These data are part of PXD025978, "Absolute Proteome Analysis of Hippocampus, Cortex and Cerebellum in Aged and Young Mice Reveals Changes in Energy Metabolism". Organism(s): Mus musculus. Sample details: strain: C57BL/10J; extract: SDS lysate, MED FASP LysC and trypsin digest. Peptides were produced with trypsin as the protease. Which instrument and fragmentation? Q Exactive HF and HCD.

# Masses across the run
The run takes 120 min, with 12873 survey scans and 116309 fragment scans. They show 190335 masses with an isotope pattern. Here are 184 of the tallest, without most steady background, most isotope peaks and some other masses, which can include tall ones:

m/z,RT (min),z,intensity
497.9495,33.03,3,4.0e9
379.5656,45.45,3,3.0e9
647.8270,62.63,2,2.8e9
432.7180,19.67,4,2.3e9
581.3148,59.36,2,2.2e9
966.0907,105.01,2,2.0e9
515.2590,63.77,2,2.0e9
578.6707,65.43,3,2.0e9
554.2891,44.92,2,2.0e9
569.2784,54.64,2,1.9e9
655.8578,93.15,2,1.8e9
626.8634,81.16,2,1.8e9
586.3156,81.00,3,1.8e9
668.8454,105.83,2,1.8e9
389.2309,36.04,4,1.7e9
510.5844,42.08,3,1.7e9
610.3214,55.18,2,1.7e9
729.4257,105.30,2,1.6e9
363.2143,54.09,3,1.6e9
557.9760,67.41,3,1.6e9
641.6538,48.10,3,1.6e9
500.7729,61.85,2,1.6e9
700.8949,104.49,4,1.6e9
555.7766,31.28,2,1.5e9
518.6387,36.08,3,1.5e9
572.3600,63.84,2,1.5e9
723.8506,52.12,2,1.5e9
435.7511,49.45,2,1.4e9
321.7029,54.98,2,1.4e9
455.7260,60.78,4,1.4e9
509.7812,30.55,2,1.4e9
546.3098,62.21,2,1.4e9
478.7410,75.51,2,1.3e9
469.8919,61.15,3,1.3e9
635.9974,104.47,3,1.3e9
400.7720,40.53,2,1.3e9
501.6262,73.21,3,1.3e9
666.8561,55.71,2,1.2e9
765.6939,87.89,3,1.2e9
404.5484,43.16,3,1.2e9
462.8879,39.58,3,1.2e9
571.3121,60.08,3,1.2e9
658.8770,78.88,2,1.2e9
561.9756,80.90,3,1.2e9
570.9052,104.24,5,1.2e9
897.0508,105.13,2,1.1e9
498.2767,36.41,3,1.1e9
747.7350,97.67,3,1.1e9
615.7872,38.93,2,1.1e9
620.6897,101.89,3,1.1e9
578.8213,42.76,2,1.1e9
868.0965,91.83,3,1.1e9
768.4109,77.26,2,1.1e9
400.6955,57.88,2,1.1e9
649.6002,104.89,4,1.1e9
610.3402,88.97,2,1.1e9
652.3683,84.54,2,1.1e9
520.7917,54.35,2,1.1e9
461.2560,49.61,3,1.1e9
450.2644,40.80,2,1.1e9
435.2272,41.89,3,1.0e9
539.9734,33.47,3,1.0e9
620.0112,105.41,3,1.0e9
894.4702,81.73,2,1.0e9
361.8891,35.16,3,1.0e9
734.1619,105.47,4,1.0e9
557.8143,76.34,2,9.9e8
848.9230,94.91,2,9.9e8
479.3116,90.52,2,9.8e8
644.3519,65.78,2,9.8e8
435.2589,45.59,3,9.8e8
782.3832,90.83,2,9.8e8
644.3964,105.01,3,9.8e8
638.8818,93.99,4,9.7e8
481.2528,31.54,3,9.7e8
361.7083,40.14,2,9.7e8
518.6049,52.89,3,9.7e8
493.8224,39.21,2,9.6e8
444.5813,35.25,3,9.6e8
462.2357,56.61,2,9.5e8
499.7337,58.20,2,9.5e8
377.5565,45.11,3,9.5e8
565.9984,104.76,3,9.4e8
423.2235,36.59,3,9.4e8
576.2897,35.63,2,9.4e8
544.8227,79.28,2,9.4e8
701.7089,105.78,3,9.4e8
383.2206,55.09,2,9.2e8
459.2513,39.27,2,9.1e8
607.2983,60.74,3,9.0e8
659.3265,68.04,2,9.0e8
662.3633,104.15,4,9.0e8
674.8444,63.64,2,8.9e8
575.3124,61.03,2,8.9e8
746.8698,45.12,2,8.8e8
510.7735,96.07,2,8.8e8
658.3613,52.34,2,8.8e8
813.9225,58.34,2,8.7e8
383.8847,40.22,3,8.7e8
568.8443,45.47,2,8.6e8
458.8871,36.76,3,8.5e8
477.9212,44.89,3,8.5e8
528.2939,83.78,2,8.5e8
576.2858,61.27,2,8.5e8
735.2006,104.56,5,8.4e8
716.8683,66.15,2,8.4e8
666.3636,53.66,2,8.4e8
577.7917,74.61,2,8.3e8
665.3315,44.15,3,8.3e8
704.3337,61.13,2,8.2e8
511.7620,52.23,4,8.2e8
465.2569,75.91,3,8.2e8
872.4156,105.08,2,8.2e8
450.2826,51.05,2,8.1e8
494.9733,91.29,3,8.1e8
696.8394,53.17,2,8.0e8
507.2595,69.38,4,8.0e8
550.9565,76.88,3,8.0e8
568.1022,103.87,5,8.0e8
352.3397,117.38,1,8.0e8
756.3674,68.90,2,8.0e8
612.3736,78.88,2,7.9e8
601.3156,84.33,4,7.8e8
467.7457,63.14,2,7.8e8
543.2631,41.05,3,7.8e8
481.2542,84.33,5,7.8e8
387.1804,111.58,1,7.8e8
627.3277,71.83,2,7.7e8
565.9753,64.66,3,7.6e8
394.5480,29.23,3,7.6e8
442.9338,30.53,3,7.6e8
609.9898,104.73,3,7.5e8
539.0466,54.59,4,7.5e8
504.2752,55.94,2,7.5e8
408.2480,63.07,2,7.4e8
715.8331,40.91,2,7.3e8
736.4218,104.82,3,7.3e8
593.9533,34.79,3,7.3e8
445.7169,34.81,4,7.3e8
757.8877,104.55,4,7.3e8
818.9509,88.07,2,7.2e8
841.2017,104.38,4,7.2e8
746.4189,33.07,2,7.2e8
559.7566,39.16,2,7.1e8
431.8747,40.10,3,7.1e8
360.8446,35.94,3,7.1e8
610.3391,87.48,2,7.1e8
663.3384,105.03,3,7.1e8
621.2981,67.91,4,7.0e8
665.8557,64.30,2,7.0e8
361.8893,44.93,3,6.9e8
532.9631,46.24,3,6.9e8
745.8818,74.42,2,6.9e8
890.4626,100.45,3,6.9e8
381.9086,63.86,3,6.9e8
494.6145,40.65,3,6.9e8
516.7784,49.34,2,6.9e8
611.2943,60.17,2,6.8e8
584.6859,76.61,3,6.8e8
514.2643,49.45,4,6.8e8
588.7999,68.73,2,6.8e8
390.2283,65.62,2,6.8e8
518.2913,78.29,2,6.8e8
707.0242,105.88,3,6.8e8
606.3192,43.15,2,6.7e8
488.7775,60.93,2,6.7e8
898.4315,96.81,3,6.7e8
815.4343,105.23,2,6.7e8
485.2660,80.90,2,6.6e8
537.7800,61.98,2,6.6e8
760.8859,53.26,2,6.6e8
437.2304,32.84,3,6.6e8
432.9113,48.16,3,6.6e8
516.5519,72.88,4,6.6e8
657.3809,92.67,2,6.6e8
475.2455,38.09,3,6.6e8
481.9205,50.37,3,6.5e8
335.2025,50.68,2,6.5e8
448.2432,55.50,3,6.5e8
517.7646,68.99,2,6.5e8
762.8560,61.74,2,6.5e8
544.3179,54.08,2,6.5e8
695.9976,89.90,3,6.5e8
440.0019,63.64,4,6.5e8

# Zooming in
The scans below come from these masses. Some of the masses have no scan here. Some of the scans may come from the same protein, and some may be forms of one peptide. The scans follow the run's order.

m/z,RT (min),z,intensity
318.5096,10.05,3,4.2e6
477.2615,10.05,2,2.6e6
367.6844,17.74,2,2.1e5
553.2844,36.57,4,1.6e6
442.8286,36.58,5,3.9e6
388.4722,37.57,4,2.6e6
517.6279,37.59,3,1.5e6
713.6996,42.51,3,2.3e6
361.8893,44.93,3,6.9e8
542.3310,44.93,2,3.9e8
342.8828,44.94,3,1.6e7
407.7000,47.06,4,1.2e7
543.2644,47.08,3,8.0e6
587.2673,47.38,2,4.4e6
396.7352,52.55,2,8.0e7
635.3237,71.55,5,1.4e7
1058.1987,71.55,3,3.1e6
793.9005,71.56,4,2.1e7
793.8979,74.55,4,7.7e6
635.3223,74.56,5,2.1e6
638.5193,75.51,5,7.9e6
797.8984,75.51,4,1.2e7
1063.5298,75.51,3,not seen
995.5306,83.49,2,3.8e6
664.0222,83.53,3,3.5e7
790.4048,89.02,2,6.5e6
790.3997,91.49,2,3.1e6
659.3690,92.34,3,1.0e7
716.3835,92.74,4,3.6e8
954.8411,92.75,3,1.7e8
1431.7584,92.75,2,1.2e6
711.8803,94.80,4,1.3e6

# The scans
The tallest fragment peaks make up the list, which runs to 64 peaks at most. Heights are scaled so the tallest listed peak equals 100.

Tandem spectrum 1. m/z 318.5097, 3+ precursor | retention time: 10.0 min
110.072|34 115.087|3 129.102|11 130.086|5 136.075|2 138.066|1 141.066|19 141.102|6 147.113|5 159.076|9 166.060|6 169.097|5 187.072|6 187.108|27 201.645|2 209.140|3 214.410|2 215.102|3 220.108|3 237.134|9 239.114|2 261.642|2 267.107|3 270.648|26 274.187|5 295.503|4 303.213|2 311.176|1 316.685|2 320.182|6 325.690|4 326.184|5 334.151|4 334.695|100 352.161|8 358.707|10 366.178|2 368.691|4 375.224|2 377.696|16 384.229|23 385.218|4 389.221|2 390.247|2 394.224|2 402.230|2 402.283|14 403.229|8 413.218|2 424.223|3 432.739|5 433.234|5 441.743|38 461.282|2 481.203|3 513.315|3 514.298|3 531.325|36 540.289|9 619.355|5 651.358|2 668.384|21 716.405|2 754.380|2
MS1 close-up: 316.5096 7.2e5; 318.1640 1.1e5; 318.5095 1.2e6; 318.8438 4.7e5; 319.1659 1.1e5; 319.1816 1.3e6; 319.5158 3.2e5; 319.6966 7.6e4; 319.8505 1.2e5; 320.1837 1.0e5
Possible peptides:
1. ADVHEVRK (0.99)
From: Pyruvate kinase PKM (Pkm, P52480)
Matched peaks:
334.695 → y5^2+
441.743 → y7^2+
531.325 → y4
110.072 → imm(H)
187.108 → internal DV-CO
384.229 → y6^2+
668.384 → y5
402.283 → y3
129.102 → y1-H2O
237.134 → internal VH
159.076 → a2
352.161 → internal DVH
187.072 → b2
147.113 → y1
432.739 → y7-H2O^2+
326.184 → y5-NH3^2+
433.234 → y7-NH3^2+
130.086 → y1-NH3
385.218 → internal EVR
325.690 → y5-H2O^2+
267.107 → internal HE
209.140 → internal VH-CO
514.298 → y4-NH3
481.203 → internal DVHE
513.315 → y4-H2O
215.102 → internal DV
303.213 → y2
366.178 → internal VHE
201.645 → y3^2+
375.224 → y6-H2O^2+
239.114 → internal HE-CO
651.358 → y5-NH3

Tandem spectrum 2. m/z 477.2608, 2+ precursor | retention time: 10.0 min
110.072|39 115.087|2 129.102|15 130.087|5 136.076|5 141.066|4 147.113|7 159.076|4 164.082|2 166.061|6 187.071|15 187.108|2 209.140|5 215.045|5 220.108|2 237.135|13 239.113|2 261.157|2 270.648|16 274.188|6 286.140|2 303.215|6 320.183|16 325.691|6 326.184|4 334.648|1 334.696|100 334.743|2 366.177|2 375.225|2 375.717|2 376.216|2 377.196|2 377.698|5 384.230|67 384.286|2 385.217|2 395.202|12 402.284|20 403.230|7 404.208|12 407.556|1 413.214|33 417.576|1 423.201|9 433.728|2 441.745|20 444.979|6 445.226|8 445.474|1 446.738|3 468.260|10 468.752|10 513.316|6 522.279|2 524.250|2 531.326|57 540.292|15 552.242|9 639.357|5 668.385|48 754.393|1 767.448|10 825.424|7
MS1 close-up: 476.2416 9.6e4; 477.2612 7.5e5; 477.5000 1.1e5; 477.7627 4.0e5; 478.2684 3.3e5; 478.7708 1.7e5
The same neutral mass as scan 1, in a different charge state and at about the same time. Shared peaks include scan 1's y1, y2, y3, y4, y5, y5^2+, y6^2+ and y7^2+.
Possible peptides:
1. ADVHEVRK (0.99)
From: Pyruvate kinase PKM (Pkm, P52480)
Matched peaks:
334.696 → y5^2+
384.230 → y6^2+
531.326 → y4
668.385 → y5
110.072 → imm(H)
402.284 → y3
441.745 → y7^2+
129.102 → y1-H2O
187.071 → b2
237.135 → internal VH
404.208 → b7^2+
395.202 → b7-H2O^2+
468.260 → parent-H2O^2+
468.752 → parent-NH3^2+
767.448 → y6
552.242 → b5
423.201 → b4
147.113 → y1
513.316 → y4-H2O
325.691 → y5-H2O^2+
303.215 → y2
130.087 → y1-NH3
209.140 → internal VH-CO
326.184 → y5-NH3^2+
159.076 → a2
366.177 → internal VHE
385.217 → internal EVR
286.140 → b3
375.225 → y6-H2O^2+
375.717 → y6-NH3^2+
522.279 → internal HEVR
524.250 → a5

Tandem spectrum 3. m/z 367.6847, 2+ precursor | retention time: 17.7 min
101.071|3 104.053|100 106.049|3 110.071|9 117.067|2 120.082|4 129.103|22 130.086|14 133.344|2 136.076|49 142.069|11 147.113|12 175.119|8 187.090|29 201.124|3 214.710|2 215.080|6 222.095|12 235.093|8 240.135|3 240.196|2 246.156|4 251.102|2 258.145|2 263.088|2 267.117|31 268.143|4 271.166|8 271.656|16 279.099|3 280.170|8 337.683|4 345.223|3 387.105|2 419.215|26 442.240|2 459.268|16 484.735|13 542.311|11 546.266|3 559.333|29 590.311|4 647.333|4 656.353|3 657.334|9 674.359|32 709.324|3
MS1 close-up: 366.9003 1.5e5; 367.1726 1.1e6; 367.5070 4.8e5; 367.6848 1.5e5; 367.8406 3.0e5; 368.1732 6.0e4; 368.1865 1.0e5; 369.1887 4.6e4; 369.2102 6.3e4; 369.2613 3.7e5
Possible peptides:
1. SGMNVAR (0.99)
From: Pyruvate kinase PKM (Pkm, P52480)
Matched peaks:
104.053 → imm(M)
459.268 → y4
175.119 → y1
647.333 → y6
590.311 → y5
246.156 → y2
345.223 → y3
442.240 → y4-NH3
117.067 → a2

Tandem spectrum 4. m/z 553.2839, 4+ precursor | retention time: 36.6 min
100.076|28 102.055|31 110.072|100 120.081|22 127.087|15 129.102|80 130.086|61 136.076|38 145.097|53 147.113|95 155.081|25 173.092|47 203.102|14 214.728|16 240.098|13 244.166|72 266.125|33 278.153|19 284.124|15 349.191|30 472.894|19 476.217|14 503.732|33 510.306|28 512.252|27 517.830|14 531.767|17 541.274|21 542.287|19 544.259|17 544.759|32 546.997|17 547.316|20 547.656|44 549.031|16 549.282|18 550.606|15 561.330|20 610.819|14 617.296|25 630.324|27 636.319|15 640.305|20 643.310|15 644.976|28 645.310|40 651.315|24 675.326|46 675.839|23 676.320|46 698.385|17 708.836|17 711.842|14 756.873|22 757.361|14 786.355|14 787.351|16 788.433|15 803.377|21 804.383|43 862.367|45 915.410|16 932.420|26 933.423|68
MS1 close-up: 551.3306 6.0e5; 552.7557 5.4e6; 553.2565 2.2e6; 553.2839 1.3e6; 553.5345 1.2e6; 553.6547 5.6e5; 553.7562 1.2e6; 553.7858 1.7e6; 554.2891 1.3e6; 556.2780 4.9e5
Possible peptides:
1. VARLNFSHGTHEYHAETIK (0.99)
From: Pyruvate kinase PKM (Pkm, P52480)
Matched peaks:
110.072 → imm(H)
147.113 → y1
129.102 → y1-H2O
130.086 → y1-NH3
136.076 → imm(Y)
102.055 → imm(E)
617.296 → b16^3+
120.081 → imm(F)
756.873 → b13^2+
561.330 → y5
542.287 → b10^2+
549.282 → parent-NH3^4+ M+1
698.385 → y6
549.031 → parent-NH3^4+
788.433 → b7
550.606 → b14^3+
643.310 → y11^2+
711.842 → y12^2+
610.819 → b11^2+

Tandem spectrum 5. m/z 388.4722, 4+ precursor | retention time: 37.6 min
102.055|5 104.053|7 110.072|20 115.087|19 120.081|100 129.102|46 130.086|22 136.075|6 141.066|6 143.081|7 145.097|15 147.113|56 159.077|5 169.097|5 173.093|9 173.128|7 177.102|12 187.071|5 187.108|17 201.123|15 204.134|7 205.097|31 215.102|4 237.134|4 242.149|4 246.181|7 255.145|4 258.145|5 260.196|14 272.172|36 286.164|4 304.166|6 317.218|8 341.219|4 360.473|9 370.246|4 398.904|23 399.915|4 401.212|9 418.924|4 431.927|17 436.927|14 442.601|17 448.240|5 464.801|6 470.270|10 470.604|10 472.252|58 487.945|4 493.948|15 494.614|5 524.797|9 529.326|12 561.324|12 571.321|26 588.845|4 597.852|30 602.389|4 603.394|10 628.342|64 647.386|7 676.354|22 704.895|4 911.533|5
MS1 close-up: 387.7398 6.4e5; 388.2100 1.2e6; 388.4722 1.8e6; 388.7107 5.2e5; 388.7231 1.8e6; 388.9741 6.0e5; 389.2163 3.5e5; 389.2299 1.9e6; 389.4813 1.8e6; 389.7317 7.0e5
Possible peptides:
1. AADVHEVRKVLGEK (0.99)
From: Pyruvate kinase PKM (Pkm, P52480)
Matched peaks:
147.113 → y1
129.102 → y1-H2O
597.852 → y10^2+
398.904 → y10^3+
130.086 → y1-NH3
110.072 → imm(H)
115.087 → a2
431.927 → y11^3+
493.948 → y13^3+
529.326 → y9^2+
470.604 → y12^3+ M+1
470.270 → y12^3+
143.081 → b2
647.386 → y11^2+
464.801 → y8^2+
102.055 → imm(E)
258.145 → y2-H2O
704.895 → y12^2+
588.845 → y10-H2O^2+

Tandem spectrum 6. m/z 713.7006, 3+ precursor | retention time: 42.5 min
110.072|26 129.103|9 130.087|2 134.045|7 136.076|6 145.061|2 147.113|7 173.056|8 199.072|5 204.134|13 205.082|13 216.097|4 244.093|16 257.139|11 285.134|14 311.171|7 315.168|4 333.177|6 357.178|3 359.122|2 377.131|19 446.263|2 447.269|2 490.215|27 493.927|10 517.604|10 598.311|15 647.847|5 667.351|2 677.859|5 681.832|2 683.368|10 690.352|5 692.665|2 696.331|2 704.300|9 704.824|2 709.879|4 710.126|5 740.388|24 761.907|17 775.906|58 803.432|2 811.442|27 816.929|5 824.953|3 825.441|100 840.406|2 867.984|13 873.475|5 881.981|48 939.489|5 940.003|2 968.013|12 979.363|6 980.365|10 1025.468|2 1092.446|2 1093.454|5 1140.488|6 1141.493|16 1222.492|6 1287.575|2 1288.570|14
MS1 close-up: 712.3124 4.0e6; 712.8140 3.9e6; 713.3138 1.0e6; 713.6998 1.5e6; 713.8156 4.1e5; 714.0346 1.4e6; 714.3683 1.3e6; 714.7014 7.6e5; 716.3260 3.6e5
Possible peptides:
1. KPRPTRAEGSDVANAVLDGAD (0.99)
From: Pyruvate kinase PKM (Pkm, P52480)
Matched peaks:
825.441 → b16^2+
775.906 → b15^2+
881.981 → b17^2+
490.215 → y5
740.388 → b14^2+
377.131 → y4
244.093 → y3-H2O
598.311 → b11^2+
205.082 → y2
968.013 → b19^2+
683.368 → b13^2+
173.056 → internal DG
134.045 → y1
816.929 → b16-NH3^2+
939.489 → b18^2+
647.847 → b12^2+
873.475 → b17-NH3^2+
357.178 → internal LDGA
359.122 → y4-H2O
145.061 → internal GS

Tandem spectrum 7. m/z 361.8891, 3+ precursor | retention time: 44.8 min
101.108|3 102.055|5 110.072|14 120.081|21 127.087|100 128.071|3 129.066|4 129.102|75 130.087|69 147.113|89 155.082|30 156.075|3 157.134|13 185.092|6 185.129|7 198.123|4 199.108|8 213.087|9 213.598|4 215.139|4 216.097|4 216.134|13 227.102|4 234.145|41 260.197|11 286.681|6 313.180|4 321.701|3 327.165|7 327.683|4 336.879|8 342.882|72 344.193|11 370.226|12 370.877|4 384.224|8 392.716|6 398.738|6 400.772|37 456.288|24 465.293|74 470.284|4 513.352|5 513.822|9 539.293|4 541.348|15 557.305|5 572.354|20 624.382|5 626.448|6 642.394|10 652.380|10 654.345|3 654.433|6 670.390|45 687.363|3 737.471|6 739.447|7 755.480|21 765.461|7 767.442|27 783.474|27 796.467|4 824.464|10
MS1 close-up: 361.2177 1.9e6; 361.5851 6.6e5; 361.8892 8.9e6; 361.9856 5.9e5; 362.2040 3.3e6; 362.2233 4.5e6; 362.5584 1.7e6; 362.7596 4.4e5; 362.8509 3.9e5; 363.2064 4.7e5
Possible peptides:
1. GPEIRTGLIK (0.99)
From: Pyruvate kinase PKM (Pkm, P52480)
Matched peaks:
127.087 → a2
147.113 → y1
129.102 → y1-H2O
465.293 → y8^2+
342.882 → y9^3+
130.087 → y1-NH3
400.772 → y7^2+
155.082 → b2
456.288 → y8-H2O^2+
260.197 → y2
824.464 → b8
513.822 → y9^2+
199.108 → internal PE-CO
102.055 → imm(E)
796.467 → a8
227.102 → internal PE
327.683 → b6^2+
101.108 → imm(K)

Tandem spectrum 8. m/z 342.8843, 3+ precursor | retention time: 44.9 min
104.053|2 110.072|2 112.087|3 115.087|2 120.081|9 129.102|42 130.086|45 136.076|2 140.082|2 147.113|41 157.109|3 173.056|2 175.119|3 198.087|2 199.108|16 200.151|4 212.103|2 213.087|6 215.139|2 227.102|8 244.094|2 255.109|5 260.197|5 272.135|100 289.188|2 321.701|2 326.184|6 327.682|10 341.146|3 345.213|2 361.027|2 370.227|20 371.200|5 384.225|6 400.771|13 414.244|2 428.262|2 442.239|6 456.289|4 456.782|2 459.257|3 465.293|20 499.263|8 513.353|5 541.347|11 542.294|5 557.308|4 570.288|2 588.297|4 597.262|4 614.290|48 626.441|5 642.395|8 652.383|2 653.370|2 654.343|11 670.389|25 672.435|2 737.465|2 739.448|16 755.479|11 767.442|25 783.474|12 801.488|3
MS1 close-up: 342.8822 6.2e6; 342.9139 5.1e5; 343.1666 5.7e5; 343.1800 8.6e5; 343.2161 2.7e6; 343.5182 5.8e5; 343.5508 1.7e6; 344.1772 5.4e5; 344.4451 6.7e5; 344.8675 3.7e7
Compared with scan 7, this peptide measures about 57.01 Da lighter. The two peak together, so the shorter may have broken off the longer in the ion source. The peaks in common include scan 7's y1, y2, y7^2+ and y8^2+. Shifted by that mass: scan 7's b8 to 767.442 (b7 here).
Possible peptides:
1. PEIRTGLIK (0.95)
From: Pyruvate kinase PKM (Pkm, P52480)
Matched peaks:
130.086 → y1-NH3
129.102 → y1-H2O
147.113 → y1
767.442 → b7
465.293 → y8^2+
739.448 → a7
199.108 → a2
400.771 → y7^2+
327.682 → b6^2+
227.102 → b2
384.225 → b7^2+
260.197 → y2
456.289 → y8-H2O^2+
112.087 → imm(R-NH3)
456.782 → y8-NH3^2+
428.262 → internal IRTG

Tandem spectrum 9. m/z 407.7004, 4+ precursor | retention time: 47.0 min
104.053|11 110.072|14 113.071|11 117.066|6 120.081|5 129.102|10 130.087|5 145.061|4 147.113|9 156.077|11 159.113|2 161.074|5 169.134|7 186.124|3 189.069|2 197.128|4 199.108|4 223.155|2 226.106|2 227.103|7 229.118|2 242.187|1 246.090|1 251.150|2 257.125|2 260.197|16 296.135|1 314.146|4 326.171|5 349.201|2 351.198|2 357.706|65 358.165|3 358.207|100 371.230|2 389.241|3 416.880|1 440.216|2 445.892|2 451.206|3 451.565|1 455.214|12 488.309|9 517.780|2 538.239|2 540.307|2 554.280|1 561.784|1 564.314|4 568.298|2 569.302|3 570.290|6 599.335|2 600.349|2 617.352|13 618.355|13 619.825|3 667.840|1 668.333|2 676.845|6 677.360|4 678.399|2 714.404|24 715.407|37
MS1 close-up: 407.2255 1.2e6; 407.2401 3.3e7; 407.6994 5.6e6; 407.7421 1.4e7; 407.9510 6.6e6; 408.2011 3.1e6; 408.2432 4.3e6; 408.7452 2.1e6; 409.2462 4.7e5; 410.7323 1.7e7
Possible peptides:
1. SGMNVARLNFSHGTH (0.99)
From: Pyruvate kinase PKM (Pkm, P52480)
Matched peaks:
110.072 → imm(H)
104.053 → imm(M)
156.077 → y1
570.290 → y10^2+
117.066 → a2
676.845 → y12^2+
120.081 → imm(F)
314.146 → y3
145.061 → b2
619.825 → y11^2+
451.206 → y4
668.333 → y12-NH3^2+
257.125 → y2
226.106 → y4^2+
538.239 → y5
296.135 → y3-H2O
667.840 → y12-H2O^2+
451.565 → y12^3+

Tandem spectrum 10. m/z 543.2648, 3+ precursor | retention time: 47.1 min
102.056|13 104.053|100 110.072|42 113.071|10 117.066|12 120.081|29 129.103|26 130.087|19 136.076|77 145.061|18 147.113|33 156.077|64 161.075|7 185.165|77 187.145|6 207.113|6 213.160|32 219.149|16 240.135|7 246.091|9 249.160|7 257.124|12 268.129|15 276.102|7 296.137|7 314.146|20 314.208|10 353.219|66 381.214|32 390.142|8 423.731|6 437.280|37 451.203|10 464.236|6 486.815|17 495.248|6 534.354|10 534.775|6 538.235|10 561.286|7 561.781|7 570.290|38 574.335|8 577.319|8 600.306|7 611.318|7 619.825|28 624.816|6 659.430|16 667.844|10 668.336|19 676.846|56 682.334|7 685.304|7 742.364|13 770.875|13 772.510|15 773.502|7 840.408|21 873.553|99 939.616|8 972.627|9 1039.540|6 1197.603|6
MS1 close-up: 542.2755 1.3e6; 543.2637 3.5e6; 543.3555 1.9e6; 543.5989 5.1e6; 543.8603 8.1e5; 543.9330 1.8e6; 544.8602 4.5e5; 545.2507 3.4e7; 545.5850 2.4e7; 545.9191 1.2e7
Same neutral mass as scan 9, in a different charge state and at about the same time. Shared peaks include scan 9's y1, y2, y3, y4, y5, y10^2+, y11^2+ and y12^2+.
Possible peptides:
1. SGMNVARLNFSHGTH (0.99)
From: Pyruvate kinase PKM (Pkm, P52480)
Matched peaks:
104.053 → imm(M)
156.077 → y1
676.846 → y12^2+
110.072 → imm(H)
570.290 → y10^2+
120.081 → imm(F)
619.825 → y11^2+
314.146 → y3
668.336 → y12-NH3^2+
145.061 → b2
742.364 → y13^2+
770.875 → y14^2+
117.066 → a2
257.124 → y2
667.844 → y12-H2O^2+
451.203 → y4
538.235 → y5
246.091 → internal MN
390.142 → b4
685.304 → y6
296.137 → y3-H2O
276.102 → b3
561.781 → y10-NH3^2+
611.318 → y11-NH3^2+
561.286 → y10-H2O^2+
534.775 → y9^2+
495.248 → y13^3+

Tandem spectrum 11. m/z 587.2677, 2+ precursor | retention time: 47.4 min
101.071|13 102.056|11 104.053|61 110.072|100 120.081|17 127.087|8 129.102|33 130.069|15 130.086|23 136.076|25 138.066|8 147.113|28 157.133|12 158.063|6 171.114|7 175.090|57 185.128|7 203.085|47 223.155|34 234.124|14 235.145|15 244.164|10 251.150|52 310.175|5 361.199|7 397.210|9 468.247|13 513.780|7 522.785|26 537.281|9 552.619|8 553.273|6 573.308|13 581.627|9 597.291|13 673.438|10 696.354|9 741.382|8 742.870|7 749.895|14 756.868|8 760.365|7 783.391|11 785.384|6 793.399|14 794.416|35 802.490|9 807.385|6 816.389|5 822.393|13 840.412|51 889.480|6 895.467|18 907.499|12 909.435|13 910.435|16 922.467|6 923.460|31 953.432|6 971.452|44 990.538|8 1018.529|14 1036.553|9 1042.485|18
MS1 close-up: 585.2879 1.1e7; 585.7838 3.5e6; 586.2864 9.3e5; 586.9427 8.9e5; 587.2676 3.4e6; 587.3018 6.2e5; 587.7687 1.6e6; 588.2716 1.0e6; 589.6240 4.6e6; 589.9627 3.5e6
Possible peptides:
1. MAMGSVEASYK (0.99)
From: a variant or close relative of Pyruvate kinase PKM (Pkm, P52480)
Matched peaks:
104.053 → imm(M)
175.090 → a2
840.412 → y8
203.085 → b2
971.452 → y9
129.102 → y1-H2O
147.113 → y1
136.076 → imm(Y)
130.086 → y1-NH3
1042.485 → y10
468.247 → y4
822.393 → y8-H2O
597.291 → y5
102.056 → imm(E)
783.391 → y7
696.354 → y6
397.210 → y3
953.432 → y9-H2O
310.175 → y2

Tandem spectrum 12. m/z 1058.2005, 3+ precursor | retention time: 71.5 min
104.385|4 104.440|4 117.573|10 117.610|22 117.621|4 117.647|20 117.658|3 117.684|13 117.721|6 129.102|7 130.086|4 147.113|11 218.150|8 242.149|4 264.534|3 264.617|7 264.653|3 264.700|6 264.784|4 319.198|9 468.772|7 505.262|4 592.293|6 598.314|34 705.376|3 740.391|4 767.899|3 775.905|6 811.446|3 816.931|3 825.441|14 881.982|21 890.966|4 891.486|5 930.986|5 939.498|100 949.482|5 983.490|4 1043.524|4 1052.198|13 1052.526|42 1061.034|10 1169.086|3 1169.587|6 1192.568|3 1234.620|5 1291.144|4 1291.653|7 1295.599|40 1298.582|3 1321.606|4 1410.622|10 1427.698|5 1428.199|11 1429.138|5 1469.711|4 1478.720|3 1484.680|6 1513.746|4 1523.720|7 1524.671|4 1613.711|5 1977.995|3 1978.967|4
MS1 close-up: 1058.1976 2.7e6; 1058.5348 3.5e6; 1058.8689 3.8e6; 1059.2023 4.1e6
Relative to scan 6, the neutral mass is about 1033.50 Da heavier. The peaks in common include scan 6's b11^2+, b14^2+, b15^2+, b16^2+, b17^2+ and b18^2+. Shifted by that mass: scan 6's y4 to 1410.622 (y14 here), y5 to 1523.720 (y15 here).
Possible peptides:
1. KPRPTRAEGSDVANAVLDGADCIMLSGETAK (0.99)
From: Pyruvate kinase PKM (Pkm, P52480)
Matched peaks:
939.498 → b18^2+
1052.526 → parent-H2O^3+ M+1
1295.599 → y13
598.314 → b11^2+
881.982 → b17^2+
825.441 → b16^2+
1052.198 → parent-H2O^3+
147.113 → y1
1428.199 → b28^2+ M+1
1410.622 → y14
1061.034 → b21^2+
319.198 → y3
218.150 → y2
1523.720 → y15
129.102 → y1-H2O
468.772 → b8^2+
1291.653 → b25^2+ M+1
775.905 → b15^2+
1169.587 → b23^2+ M+1
592.293 → y6
1427.698 → b28^2+
1234.620 → b24^2+
930.986 → b18-NH3^2+
505.262 → y5
740.391 → b14^2+
130.086 → y1-NH3
1291.144 → b25^2+
1469.711 → b29-NH3^2+
1513.746 → b30^2+
705.376 → y7
816.931 → b16-NH3^2+
1169.086 → b23^2+

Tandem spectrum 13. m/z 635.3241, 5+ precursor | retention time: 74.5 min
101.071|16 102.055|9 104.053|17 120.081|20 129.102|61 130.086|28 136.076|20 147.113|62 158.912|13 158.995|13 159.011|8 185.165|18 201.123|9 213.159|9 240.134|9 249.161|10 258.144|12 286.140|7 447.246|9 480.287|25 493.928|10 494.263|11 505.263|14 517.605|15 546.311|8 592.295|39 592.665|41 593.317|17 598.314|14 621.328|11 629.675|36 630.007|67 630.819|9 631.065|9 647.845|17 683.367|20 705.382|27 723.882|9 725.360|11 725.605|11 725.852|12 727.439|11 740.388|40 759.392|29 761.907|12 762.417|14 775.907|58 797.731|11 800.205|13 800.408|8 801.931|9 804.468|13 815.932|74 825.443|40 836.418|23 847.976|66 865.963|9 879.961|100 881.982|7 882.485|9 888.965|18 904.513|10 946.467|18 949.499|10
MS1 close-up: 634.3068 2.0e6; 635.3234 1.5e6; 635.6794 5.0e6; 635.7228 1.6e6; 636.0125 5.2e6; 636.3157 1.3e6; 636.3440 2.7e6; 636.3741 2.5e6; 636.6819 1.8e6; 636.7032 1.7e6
The same neutral mass as scan 12, at another charge, but 3 min later. Shared peaks include that scan's b14^2+, b15^2+, b16^2+, b17^2+, y1, y5, y6 and y7.
Possible peptides:
1. KPRPTRAEGSDVANAVLDGADCIMLSGETAK (0.90)
From: Pyruvate kinase PKM (Pkm, P52480)
Matched peaks:
147.113 → y1
129.102 → y1-H2O
775.907 → b15^2+
825.443 → b16^2+
740.388 → b14^2+
592.295 → y6
130.086 → y1-NH3
705.382 → y7
836.418 → y8
683.367 → b13^2+
104.053 → imm(M)
647.845 → b12^2+
517.605 → b15^3+
598.314 → b11^2+
505.263 → y5
258.144 → internal LSG
494.263 → b14^3+ M+1
949.499 → y9
493.928 → b14^3+
102.055 → imm(E)
882.485 → b17^2+ M+1
201.123 → y2-NH3
240.134 → internal LSG-H2O
286.140 → internal DVA
881.982 → b17^2+

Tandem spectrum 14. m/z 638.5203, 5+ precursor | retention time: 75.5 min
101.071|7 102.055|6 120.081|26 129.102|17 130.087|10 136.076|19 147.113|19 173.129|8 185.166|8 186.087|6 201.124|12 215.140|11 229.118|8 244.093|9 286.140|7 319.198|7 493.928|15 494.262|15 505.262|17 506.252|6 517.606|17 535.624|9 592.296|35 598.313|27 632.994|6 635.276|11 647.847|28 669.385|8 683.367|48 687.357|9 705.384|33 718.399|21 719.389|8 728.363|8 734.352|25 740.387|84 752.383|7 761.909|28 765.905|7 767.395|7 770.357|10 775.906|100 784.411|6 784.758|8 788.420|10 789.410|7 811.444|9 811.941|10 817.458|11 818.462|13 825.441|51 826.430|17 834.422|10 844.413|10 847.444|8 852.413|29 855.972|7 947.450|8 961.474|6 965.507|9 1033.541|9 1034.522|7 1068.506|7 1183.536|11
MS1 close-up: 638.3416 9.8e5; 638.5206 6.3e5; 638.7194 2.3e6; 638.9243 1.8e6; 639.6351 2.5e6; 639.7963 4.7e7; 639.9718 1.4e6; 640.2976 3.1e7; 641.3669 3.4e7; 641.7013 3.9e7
Compared with scan 13, the neutral mass is about 15.98 Da heavier. The peaks in common include scan 13's b14^3+, b15^2+, b15^3+, b16^2+, y1, y5, y6 and y7. Moved by the same mass: scan 13's y8 to 852.413.
Possible peptides:
1. KPRPTRAEGSDVANAVLDGADCIM[Oxidation]LSGETAK (0.99)
From: Pyruvate kinase PKM (Pkm, P52480)
Matched peaks:
775.906 → b15^2+
740.387 → b14^2+
825.441 → b16^2+
683.367 → b13^2+
592.296 → y6
705.384 → y7
852.413 → y8
647.847 → b12^2+
598.313 → b11^2+
147.113 → y1
505.262 → y5
129.102 → y1-H2O
517.606 → b15^3+
494.262 → b14^3+ M+1
493.928 → b14^3+
201.124 → y2-NH3
1183.536 → y11
130.087 → y1-NH3
788.420 → y8-CH4SO
770.357 → y15^2+
965.507 → y9
244.093 → internal DGA
229.118 → internal LD
1068.506 → y10
319.198 → y3
286.140 → internal DVA
767.395 → b15-NH3^2+
102.055 → imm(E)
186.087 → internal AN

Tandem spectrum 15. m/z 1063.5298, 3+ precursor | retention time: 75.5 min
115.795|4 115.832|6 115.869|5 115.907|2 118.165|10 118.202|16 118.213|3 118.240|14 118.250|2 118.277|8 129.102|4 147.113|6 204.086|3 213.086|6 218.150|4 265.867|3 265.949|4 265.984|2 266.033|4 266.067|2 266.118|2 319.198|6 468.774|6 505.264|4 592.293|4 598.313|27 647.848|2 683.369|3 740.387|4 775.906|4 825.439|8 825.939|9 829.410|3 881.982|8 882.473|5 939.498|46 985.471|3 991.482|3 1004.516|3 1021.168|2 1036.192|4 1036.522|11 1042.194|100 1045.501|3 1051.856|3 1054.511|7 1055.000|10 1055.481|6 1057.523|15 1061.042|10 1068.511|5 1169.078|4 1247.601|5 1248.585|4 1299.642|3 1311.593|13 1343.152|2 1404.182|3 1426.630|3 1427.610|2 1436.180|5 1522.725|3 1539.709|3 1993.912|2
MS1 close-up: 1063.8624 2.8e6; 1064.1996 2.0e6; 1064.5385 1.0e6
The same neutral mass as scan 14, in a different charge state and at about the same time. The peaks in common include scan 14's b14^2+, b15^2+, b16^2+, y1, y3, y5, y6 and y10.
Possible peptides:
1. KPRPTRAEGSDVANAVLDGADCIM[Oxidation]LSGETAK (0.99)
From: Pyruvate kinase PKM (Pkm, P52480)
Matched peaks:
1042.194 → parent-CH4SO^3+
939.498 → b18^2+
598.313 → b11^2+
1057.523 → parent-H2O^3+
1311.593 → y13
1061.042 → b21^2+
1055.000 → y21^2+
825.939 → b16^2+ M+1
881.982 → b17^2+
825.439 → b16^2+
147.113 → y1
319.198 → y3
468.774 → b8^2+
1068.511 → y10
1247.601 → y13-CH4SO
129.102 → y1-H2O
592.293 → y6
775.906 → b15^2+
218.150 → y2
1169.078 → b23^2+
505.264 → y5
740.387 → b14^2+
1539.709 → y15
1426.630 → y14
683.369 → b13^2+
1004.516 → y10-CH4SO
647.848 → b12^2+

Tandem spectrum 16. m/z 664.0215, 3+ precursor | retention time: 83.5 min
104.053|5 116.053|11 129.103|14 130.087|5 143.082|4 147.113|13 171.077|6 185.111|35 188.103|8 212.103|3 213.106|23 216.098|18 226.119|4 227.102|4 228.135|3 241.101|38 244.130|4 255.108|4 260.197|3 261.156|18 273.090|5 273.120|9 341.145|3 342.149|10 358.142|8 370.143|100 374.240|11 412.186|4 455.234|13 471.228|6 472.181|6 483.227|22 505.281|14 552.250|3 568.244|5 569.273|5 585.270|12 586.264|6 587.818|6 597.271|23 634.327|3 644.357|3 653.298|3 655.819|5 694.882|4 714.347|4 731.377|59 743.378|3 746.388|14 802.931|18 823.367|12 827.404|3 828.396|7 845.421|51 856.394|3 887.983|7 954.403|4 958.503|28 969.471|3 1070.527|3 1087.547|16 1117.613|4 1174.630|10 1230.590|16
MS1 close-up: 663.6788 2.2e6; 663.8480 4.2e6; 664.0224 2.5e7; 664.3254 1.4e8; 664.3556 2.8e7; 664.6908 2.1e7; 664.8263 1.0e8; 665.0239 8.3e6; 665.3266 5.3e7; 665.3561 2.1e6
Possible peptides:
1. NTGIICTIGPASRSVEMLK (0.99)
From: Pyruvate kinase PKM (Pkm, P52480)
Matched peaks:
802.931 → y15^2+
216.098 → b2
129.103 → y1-H2O
746.388 → y14^2+
147.113 → y1
585.270 → b6-NH3
1174.630 → y11
273.120 → b3
188.103 → a2
887.983 → y17^2+
587.818 → y11^2+
104.053 → imm(M)
130.087 → y1-NH3
1117.613 → y10
694.882 → y13^2+
255.108 → b3-H2O
634.327 → b13-NH3^2+
260.197 → y2
644.357 → y12^2+

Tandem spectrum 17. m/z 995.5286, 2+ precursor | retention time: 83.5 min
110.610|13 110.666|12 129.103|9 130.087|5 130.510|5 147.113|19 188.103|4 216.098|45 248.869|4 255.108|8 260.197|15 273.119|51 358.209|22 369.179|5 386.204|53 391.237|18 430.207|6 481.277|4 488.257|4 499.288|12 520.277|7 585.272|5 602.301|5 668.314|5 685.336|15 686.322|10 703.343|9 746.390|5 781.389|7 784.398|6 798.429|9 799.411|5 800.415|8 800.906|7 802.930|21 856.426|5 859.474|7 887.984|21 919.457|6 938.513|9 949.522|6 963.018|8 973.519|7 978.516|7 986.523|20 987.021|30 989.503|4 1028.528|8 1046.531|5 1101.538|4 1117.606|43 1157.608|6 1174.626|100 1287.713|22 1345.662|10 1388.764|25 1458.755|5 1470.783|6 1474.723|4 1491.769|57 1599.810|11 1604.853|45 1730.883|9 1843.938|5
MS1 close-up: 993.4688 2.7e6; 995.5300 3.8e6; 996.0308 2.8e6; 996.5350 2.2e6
Same neutral mass as scan 16, at another charge and at about the same time. The peaks in common include that scan's b3, y1, y2, y10, y11, y14^2+, y15^2+ and y17^2+.
Possible peptides:
1. NTGIICTIGPASRSVEMLK (0.99)
From: Pyruvate kinase PKM (Pkm, P52480)
Matched peaks:
1174.626 → y11
1491.769 → y14
386.204 → b4
273.119 → b3
216.098 → b2
1604.853 → y15
1117.606 → y10
987.021 → parent-NH3^2+
1388.764 → y13
358.209 → a4
1287.713 → y12
887.984 → y17^2+
802.930 → y15^2+
986.523 → parent-H2O^2+
147.113 → y1
391.237 → y3
685.336 → b7-H2O
260.197 → y2
499.288 → b5
1599.810 → b16
686.322 → b7-NH3
703.343 → b7
798.429 → b8-H2O
1730.883 → b17
938.513 → y18^2+
129.103 → y1-H2O
255.108 → b3-H2O
800.415 → b16^2+
520.277 → y4
859.474 → y16^2+
949.522 → y8
1470.783 → b15
1157.608 → y11-NH3
602.301 → b6
856.426 → b9-NH3
130.087 → y1-NH3
799.411 → b8-NH3
585.272 → b6-NH3
746.390 → y14^2+
1843.938 → b18
369.179 → b4-NH3
188.103 → a2
1474.723 → y14-NH3
481.277 → b5-H2O

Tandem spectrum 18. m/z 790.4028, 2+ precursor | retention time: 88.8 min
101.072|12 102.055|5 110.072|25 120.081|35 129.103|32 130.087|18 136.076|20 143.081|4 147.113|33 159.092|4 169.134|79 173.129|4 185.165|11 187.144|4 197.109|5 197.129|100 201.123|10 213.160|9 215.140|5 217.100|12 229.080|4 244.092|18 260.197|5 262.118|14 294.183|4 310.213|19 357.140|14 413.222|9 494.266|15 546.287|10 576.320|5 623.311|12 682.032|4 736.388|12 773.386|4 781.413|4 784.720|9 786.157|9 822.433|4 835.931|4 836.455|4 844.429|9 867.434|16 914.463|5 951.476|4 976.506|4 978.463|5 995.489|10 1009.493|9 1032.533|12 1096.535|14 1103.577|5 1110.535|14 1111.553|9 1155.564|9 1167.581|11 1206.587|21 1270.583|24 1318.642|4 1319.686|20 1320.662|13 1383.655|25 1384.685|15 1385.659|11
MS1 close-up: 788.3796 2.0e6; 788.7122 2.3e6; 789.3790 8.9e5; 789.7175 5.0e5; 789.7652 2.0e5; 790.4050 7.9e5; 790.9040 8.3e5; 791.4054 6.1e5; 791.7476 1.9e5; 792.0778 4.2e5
Possible peptides:
1. PVICATQMLESM[Oxidation]IK (0.99)
From: Pyruvate kinase PKM (Pkm, P52480)
Matched peaks:
197.129 → b2
169.134 → a2
147.113 → y1
129.103 → y1-H2O
1383.655 → y12
1270.583 → y11
1206.587 → y11-CH4SO
310.213 → b3
130.087 → y1-NH3
867.434 → y7
494.266 → y4
1096.535 → y9
101.072 → imm(Q)
217.100 → internal IC
736.388 → y6
623.311 → y5
1032.533 → y9-CH4SO
185.165 → internal VI-CO
1167.581 → y10
995.489 → y8
213.160 → internal VI
1155.564 → b11-H2O
413.222 → b4
260.197 → y2
1103.577 → y10-CH4SO
978.463 → y8-NH3
102.055 → imm(E)

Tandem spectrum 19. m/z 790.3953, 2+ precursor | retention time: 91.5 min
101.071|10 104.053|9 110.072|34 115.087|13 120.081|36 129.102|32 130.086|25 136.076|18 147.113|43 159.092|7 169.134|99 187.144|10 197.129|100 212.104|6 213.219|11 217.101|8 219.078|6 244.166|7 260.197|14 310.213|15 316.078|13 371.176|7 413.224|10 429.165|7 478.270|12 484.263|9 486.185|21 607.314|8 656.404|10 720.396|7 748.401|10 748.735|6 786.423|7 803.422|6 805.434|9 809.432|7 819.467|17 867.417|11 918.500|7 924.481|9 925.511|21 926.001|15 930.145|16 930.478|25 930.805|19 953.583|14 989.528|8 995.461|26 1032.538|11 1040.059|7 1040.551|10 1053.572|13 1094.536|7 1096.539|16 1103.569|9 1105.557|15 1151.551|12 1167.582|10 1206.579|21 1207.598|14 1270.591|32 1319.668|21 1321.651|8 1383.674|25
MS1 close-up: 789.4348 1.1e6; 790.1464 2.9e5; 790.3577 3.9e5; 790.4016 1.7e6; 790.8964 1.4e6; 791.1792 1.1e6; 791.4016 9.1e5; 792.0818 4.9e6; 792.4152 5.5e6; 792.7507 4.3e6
Same precursor as scan 18, but 3 min later. A modification may sit on another residue here, which would move the fragments between the two sites. Shared peaks include scan 18's b3, b4, y1, y2, y9, y10, y11 and y12.
Possible peptides:
1. PVICATQM[Oxidation]LESMIK (0.90)
From: Pyruvate kinase PKM (Pkm, P52480)
Matched peaks:
197.129 → b2
169.134 → a2
147.113 → y1
1270.591 → y11
129.102 → y1-H2O
1383.674 → y12
130.086 → y1-NH3
1319.668 → y12-CH4SO
1206.579 → y11-CH4SO
1096.539 → y9
310.213 → b3
260.197 → y2
478.270 → y4
1032.538 → y9-CH4SO
101.071 → imm(Q)
1167.582 → y10
413.224 → b4
484.263 → b5
104.053 → imm(M)
217.101 → internal IC
607.314 → y5
720.396 → y6
219.078 → internal SM

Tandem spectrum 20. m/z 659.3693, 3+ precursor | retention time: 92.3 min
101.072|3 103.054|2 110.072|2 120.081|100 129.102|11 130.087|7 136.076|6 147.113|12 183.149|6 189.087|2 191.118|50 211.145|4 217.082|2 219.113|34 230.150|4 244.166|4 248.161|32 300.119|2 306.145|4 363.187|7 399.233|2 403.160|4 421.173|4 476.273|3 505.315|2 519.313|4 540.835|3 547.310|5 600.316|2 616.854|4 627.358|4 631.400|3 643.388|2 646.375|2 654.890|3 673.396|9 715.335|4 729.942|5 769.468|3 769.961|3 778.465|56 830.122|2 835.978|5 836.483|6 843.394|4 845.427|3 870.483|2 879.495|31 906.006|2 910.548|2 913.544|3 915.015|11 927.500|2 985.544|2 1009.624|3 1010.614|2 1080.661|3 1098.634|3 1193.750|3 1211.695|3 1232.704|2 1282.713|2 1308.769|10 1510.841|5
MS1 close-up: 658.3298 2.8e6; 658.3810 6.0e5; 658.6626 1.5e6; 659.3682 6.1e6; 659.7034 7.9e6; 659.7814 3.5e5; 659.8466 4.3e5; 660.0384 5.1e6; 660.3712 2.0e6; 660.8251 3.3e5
Possible peptides:
1. FASDPILYRPVAVALDTK (0.99)
From: Pyruvate kinase PKM (Pkm, P52480)
Matched peaks:
120.081 → imm(F)
778.465 → y14^2+
191.118 → a2
219.113 → b2
248.161 → y2
879.495 → y16^2+
147.113 → y1
129.102 → y1-H2O
915.015 → y17^2+
673.396 → y12^2+
130.087 → y1-NH3
363.187 → y3
136.076 → imm(Y)
183.149 → internal PI-CO
836.483 → y15^2+ M+1
835.978 → y15^2+
547.310 → y5
729.942 → y13^2+
421.173 → b4
306.145 → b3
230.150 → y2-H2O
616.854 → y11^2+
211.145 → internal PI
403.160 → b4-H2O
913.544 → y9
476.273 → y4
870.483 → y16-H2O^2+
189.087 → internal DT-CO
1232.704 → y11
300.119 → internal SDP
906.006 → y17-H2O^2+
217.082 → internal DT
646.375 → y6

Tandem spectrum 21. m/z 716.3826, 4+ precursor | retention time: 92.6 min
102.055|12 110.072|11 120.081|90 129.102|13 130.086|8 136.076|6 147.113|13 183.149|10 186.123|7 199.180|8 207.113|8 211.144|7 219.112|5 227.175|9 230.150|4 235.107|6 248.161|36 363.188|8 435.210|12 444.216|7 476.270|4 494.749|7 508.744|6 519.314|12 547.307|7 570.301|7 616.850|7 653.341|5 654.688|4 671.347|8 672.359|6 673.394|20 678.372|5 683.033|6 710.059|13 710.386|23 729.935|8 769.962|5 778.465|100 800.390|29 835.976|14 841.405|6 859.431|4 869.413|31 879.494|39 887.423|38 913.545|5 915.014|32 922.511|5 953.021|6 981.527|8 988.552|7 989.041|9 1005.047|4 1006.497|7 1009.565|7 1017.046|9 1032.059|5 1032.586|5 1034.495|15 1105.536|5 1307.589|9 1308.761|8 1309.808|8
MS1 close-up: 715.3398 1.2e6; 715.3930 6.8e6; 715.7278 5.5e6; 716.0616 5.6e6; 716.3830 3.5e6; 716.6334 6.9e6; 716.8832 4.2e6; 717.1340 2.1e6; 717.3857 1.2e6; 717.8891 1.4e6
Relative to scan 20, the neutral mass is about 886.42 Da heavier. The peaks in common include scan 20's y9, y11^2+, y12^2+, y13^2+, y14^2+, y15^2+, y16^2+ and y17^2+. Moved by the same mass: that scan's b2 to 1105.536 (b10 here), b4 to 1307.589 (b12 here).
Possible peptides:
1. NVREATESFASDPILYRPVAVALDTK (0.99)
From: Pyruvate kinase PKM (Pkm, P52480)
Matched peaks:
778.465 → y14^2+
120.081 → imm(F)
879.494 → y16^2+
887.423 → b8
248.161 → y2
915.014 → y17^2+
869.413 → b8-H2O
800.390 → b7
673.394 → y12^2+
1034.495 → b9
835.976 → y15^2+
147.113 → y1
129.102 → y1-H2O
435.210 → b8-H2O^2+
519.314 → y14^3+
102.055 → imm(E)
183.149 → internal PI-CO
1307.589 → b12
227.175 → internal IL
207.113 → internal SF-CO
199.180 → internal IL-CO
671.347 → b6
729.935 → y13^2+
363.188 → y3
130.086 → y1-NH3
444.216 → b8^2+
570.301 → b5
186.123 → a2
988.552 → y18^2+
1006.497 → a9
547.307 → y5
616.850 → y11^2+
211.144 → internal PI
508.744 → b9-H2O^2+
136.076 → imm(Y)
235.107 → internal SF
653.341 → b6-H2O
769.962 → y14-NH3^2+
1105.536 → b10
219.112 → internal FA
1032.059 → y19^2+
913.545 → y9
476.270 → y4
230.150 → y2-H2O
859.431 → a8

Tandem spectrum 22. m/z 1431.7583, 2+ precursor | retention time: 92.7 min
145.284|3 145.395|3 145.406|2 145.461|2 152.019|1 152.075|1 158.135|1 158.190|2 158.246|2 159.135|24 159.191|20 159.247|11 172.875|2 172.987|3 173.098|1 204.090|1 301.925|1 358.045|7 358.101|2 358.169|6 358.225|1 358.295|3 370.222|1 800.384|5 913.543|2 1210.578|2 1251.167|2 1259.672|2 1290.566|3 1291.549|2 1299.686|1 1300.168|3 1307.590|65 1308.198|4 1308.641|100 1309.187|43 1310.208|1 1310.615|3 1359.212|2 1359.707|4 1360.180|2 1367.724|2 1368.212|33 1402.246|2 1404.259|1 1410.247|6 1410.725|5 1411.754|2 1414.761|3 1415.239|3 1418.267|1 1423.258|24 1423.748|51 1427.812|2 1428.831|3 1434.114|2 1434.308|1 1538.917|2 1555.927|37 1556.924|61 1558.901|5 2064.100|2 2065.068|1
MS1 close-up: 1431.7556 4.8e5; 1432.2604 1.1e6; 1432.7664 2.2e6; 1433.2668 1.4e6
The same neutral mass as scan 21, at another charge and at about the same time. Shared peaks include scan 21's b7, b12 and y9.
Possible peptides:
1. NVREATESFASDPILYRPVAVALDTK (0.60)
2. something else (0.40)
From: Pyruvate kinase PKM (Pkm, P52480), if the peptide is right
Matched peaks:
1307.590 → b12
1556.924 → y14 M+1
1423.748 → parent-NH3^2+ M+1
1555.927 → y14
1423.258 → parent-NH3^2+
800.384 → b7
1308.198 → b24^2+
1290.566 → b12-NH3
1538.917 → y14-NH3
913.543 → y9
1299.686 → b24-NH3^2+
370.222 → b3

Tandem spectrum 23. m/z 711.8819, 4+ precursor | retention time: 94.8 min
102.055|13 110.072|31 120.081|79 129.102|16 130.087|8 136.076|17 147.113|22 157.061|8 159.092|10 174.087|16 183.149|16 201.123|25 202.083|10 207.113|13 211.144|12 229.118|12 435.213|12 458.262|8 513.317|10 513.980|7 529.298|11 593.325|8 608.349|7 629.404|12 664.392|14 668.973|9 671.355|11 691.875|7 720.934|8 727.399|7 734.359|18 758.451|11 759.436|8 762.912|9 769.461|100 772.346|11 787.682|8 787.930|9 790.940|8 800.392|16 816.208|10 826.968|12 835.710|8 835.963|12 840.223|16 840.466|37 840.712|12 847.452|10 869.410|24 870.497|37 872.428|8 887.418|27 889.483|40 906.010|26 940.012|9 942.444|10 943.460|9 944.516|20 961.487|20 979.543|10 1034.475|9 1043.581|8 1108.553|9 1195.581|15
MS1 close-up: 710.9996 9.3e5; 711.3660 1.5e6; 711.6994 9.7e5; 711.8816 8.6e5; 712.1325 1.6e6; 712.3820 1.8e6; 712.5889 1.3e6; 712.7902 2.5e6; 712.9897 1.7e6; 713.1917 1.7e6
Possible peptides:
1. NVREATESFASDPILYRPVAVALD[Dehydrated]TK (0.25)
2. NVREATESFASDPILYRPVAVALDT[Dehydrated]K (0.15)
3. something else (0.60)
Positional isomers that this scan does not fully resolve.
From: Pyruvate kinase PKM (Pkm, P52480), if the peptide is right
Matched peaks, assuming the first:
769.461 → y14^2+
120.081 → imm(F)
870.497 → y16^2+
887.418 → b8
906.010 → y17^2+
869.410 → b8-H2O
147.113 → y1
136.076 → imm(Y)
183.149 → internal PI-CO
129.102 → y1-H2O
800.392 → b7
664.392 → y12^2+
102.055 → imm(E)
826.968 → y15^2+
435.213 → b8-H2O^2+
211.144 → internal PI
671.355 → b6
529.298 → y5
979.543 → y18^2+
130.087 → y1-NH3
458.262 → y4
720.934 → y13^2+

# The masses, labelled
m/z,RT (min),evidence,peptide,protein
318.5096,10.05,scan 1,ADVHEVRK,Pkm
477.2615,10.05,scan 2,ADVHEVRK,Pkm
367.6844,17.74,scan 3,SGMNVAR,Pkm
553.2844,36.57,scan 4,VARLNFSHGTHEYHAETIK,Pkm
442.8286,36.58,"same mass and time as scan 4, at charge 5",VARLNFSHGTHEYHAETIK,Pkm
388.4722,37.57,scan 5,AADVHEVRKVLGEK,Pkm
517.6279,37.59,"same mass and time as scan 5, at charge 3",AADVHEVRKVLGEK,Pkm
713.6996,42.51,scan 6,KPRPTRAEGSDVANAVLDGAD,Pkm
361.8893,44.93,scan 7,GPEIRTGLIK,Pkm
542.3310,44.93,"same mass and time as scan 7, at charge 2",GPEIRTGLIK,Pkm
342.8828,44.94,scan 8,PEIRTGLIK,Pkm
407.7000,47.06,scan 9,SGMNVARLNFSHGTH,Pkm
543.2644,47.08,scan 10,SGMNVARLNFSHGTH,Pkm
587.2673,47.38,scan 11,MAMGSVEASYK,a variant or close relative of Pkm
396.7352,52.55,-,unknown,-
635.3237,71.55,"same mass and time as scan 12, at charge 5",KPRPTRAEGSDVANAVLDGADCIMLSGETAK,Pkm
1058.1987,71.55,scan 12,KPRPTRAEGSDVANAVLDGADCIMLSGETAK,Pkm
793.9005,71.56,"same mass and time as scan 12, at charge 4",KPRPTRAEGSDVANAVLDGADCIMLSGETAK,Pkm
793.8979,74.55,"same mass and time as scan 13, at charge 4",KPRPTRAEGSDVANAVLDGADCIMLSGETAK,Pkm
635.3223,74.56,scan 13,KPRPTRAEGSDVANAVLDGADCIMLSGETAK,Pkm
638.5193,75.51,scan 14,KPRPTRAEGSDVANAVLDGADCIM[Oxidation]LSGETAK,Pkm
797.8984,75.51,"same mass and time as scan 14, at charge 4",KPRPTRAEGSDVANAVLDGADCIM[Oxidation]LSGETAK,Pkm
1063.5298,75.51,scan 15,KPRPTRAEGSDVANAVLDGADCIM[Oxidation]LSGETAK,Pkm
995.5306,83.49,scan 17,NTGIICTIGPASRSVEMLK,Pkm
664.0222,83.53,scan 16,NTGIICTIGPASRSVEMLK,Pkm
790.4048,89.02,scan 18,PVICATQMLESM[Oxidation]IK,Pkm
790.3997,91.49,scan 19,PVICATQM[Oxidation]LESMIK,Pkm
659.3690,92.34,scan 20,FASDPILYRPVAVALDTK,Pkm
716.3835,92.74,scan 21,NVREATESFASDPILYRPVAVALDTK,Pkm
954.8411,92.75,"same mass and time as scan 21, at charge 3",NVREATESFASDPILYRPVAVALDTK,Pkm
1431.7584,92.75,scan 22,NVREATESFASDPILYRPVAVALDTK (uncertain),"Pkm, if the peptide is right"
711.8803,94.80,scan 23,NVREATESFASDPILYRPVAVALD[Dehydrated]TK (only a guess),"Pkm, if the peptide is right"

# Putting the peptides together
- Scans 1, 2, 3, 4, 5, 6, 7, 8, 9, 10, 11, 12, 13, 14, 15, 16, 17, 18, 19, 20 and 21: 14 peptides of Pyruvate kinase PKM (Pkm, P52480) or of its close relatives. Scans 22 and 23 may belong here too.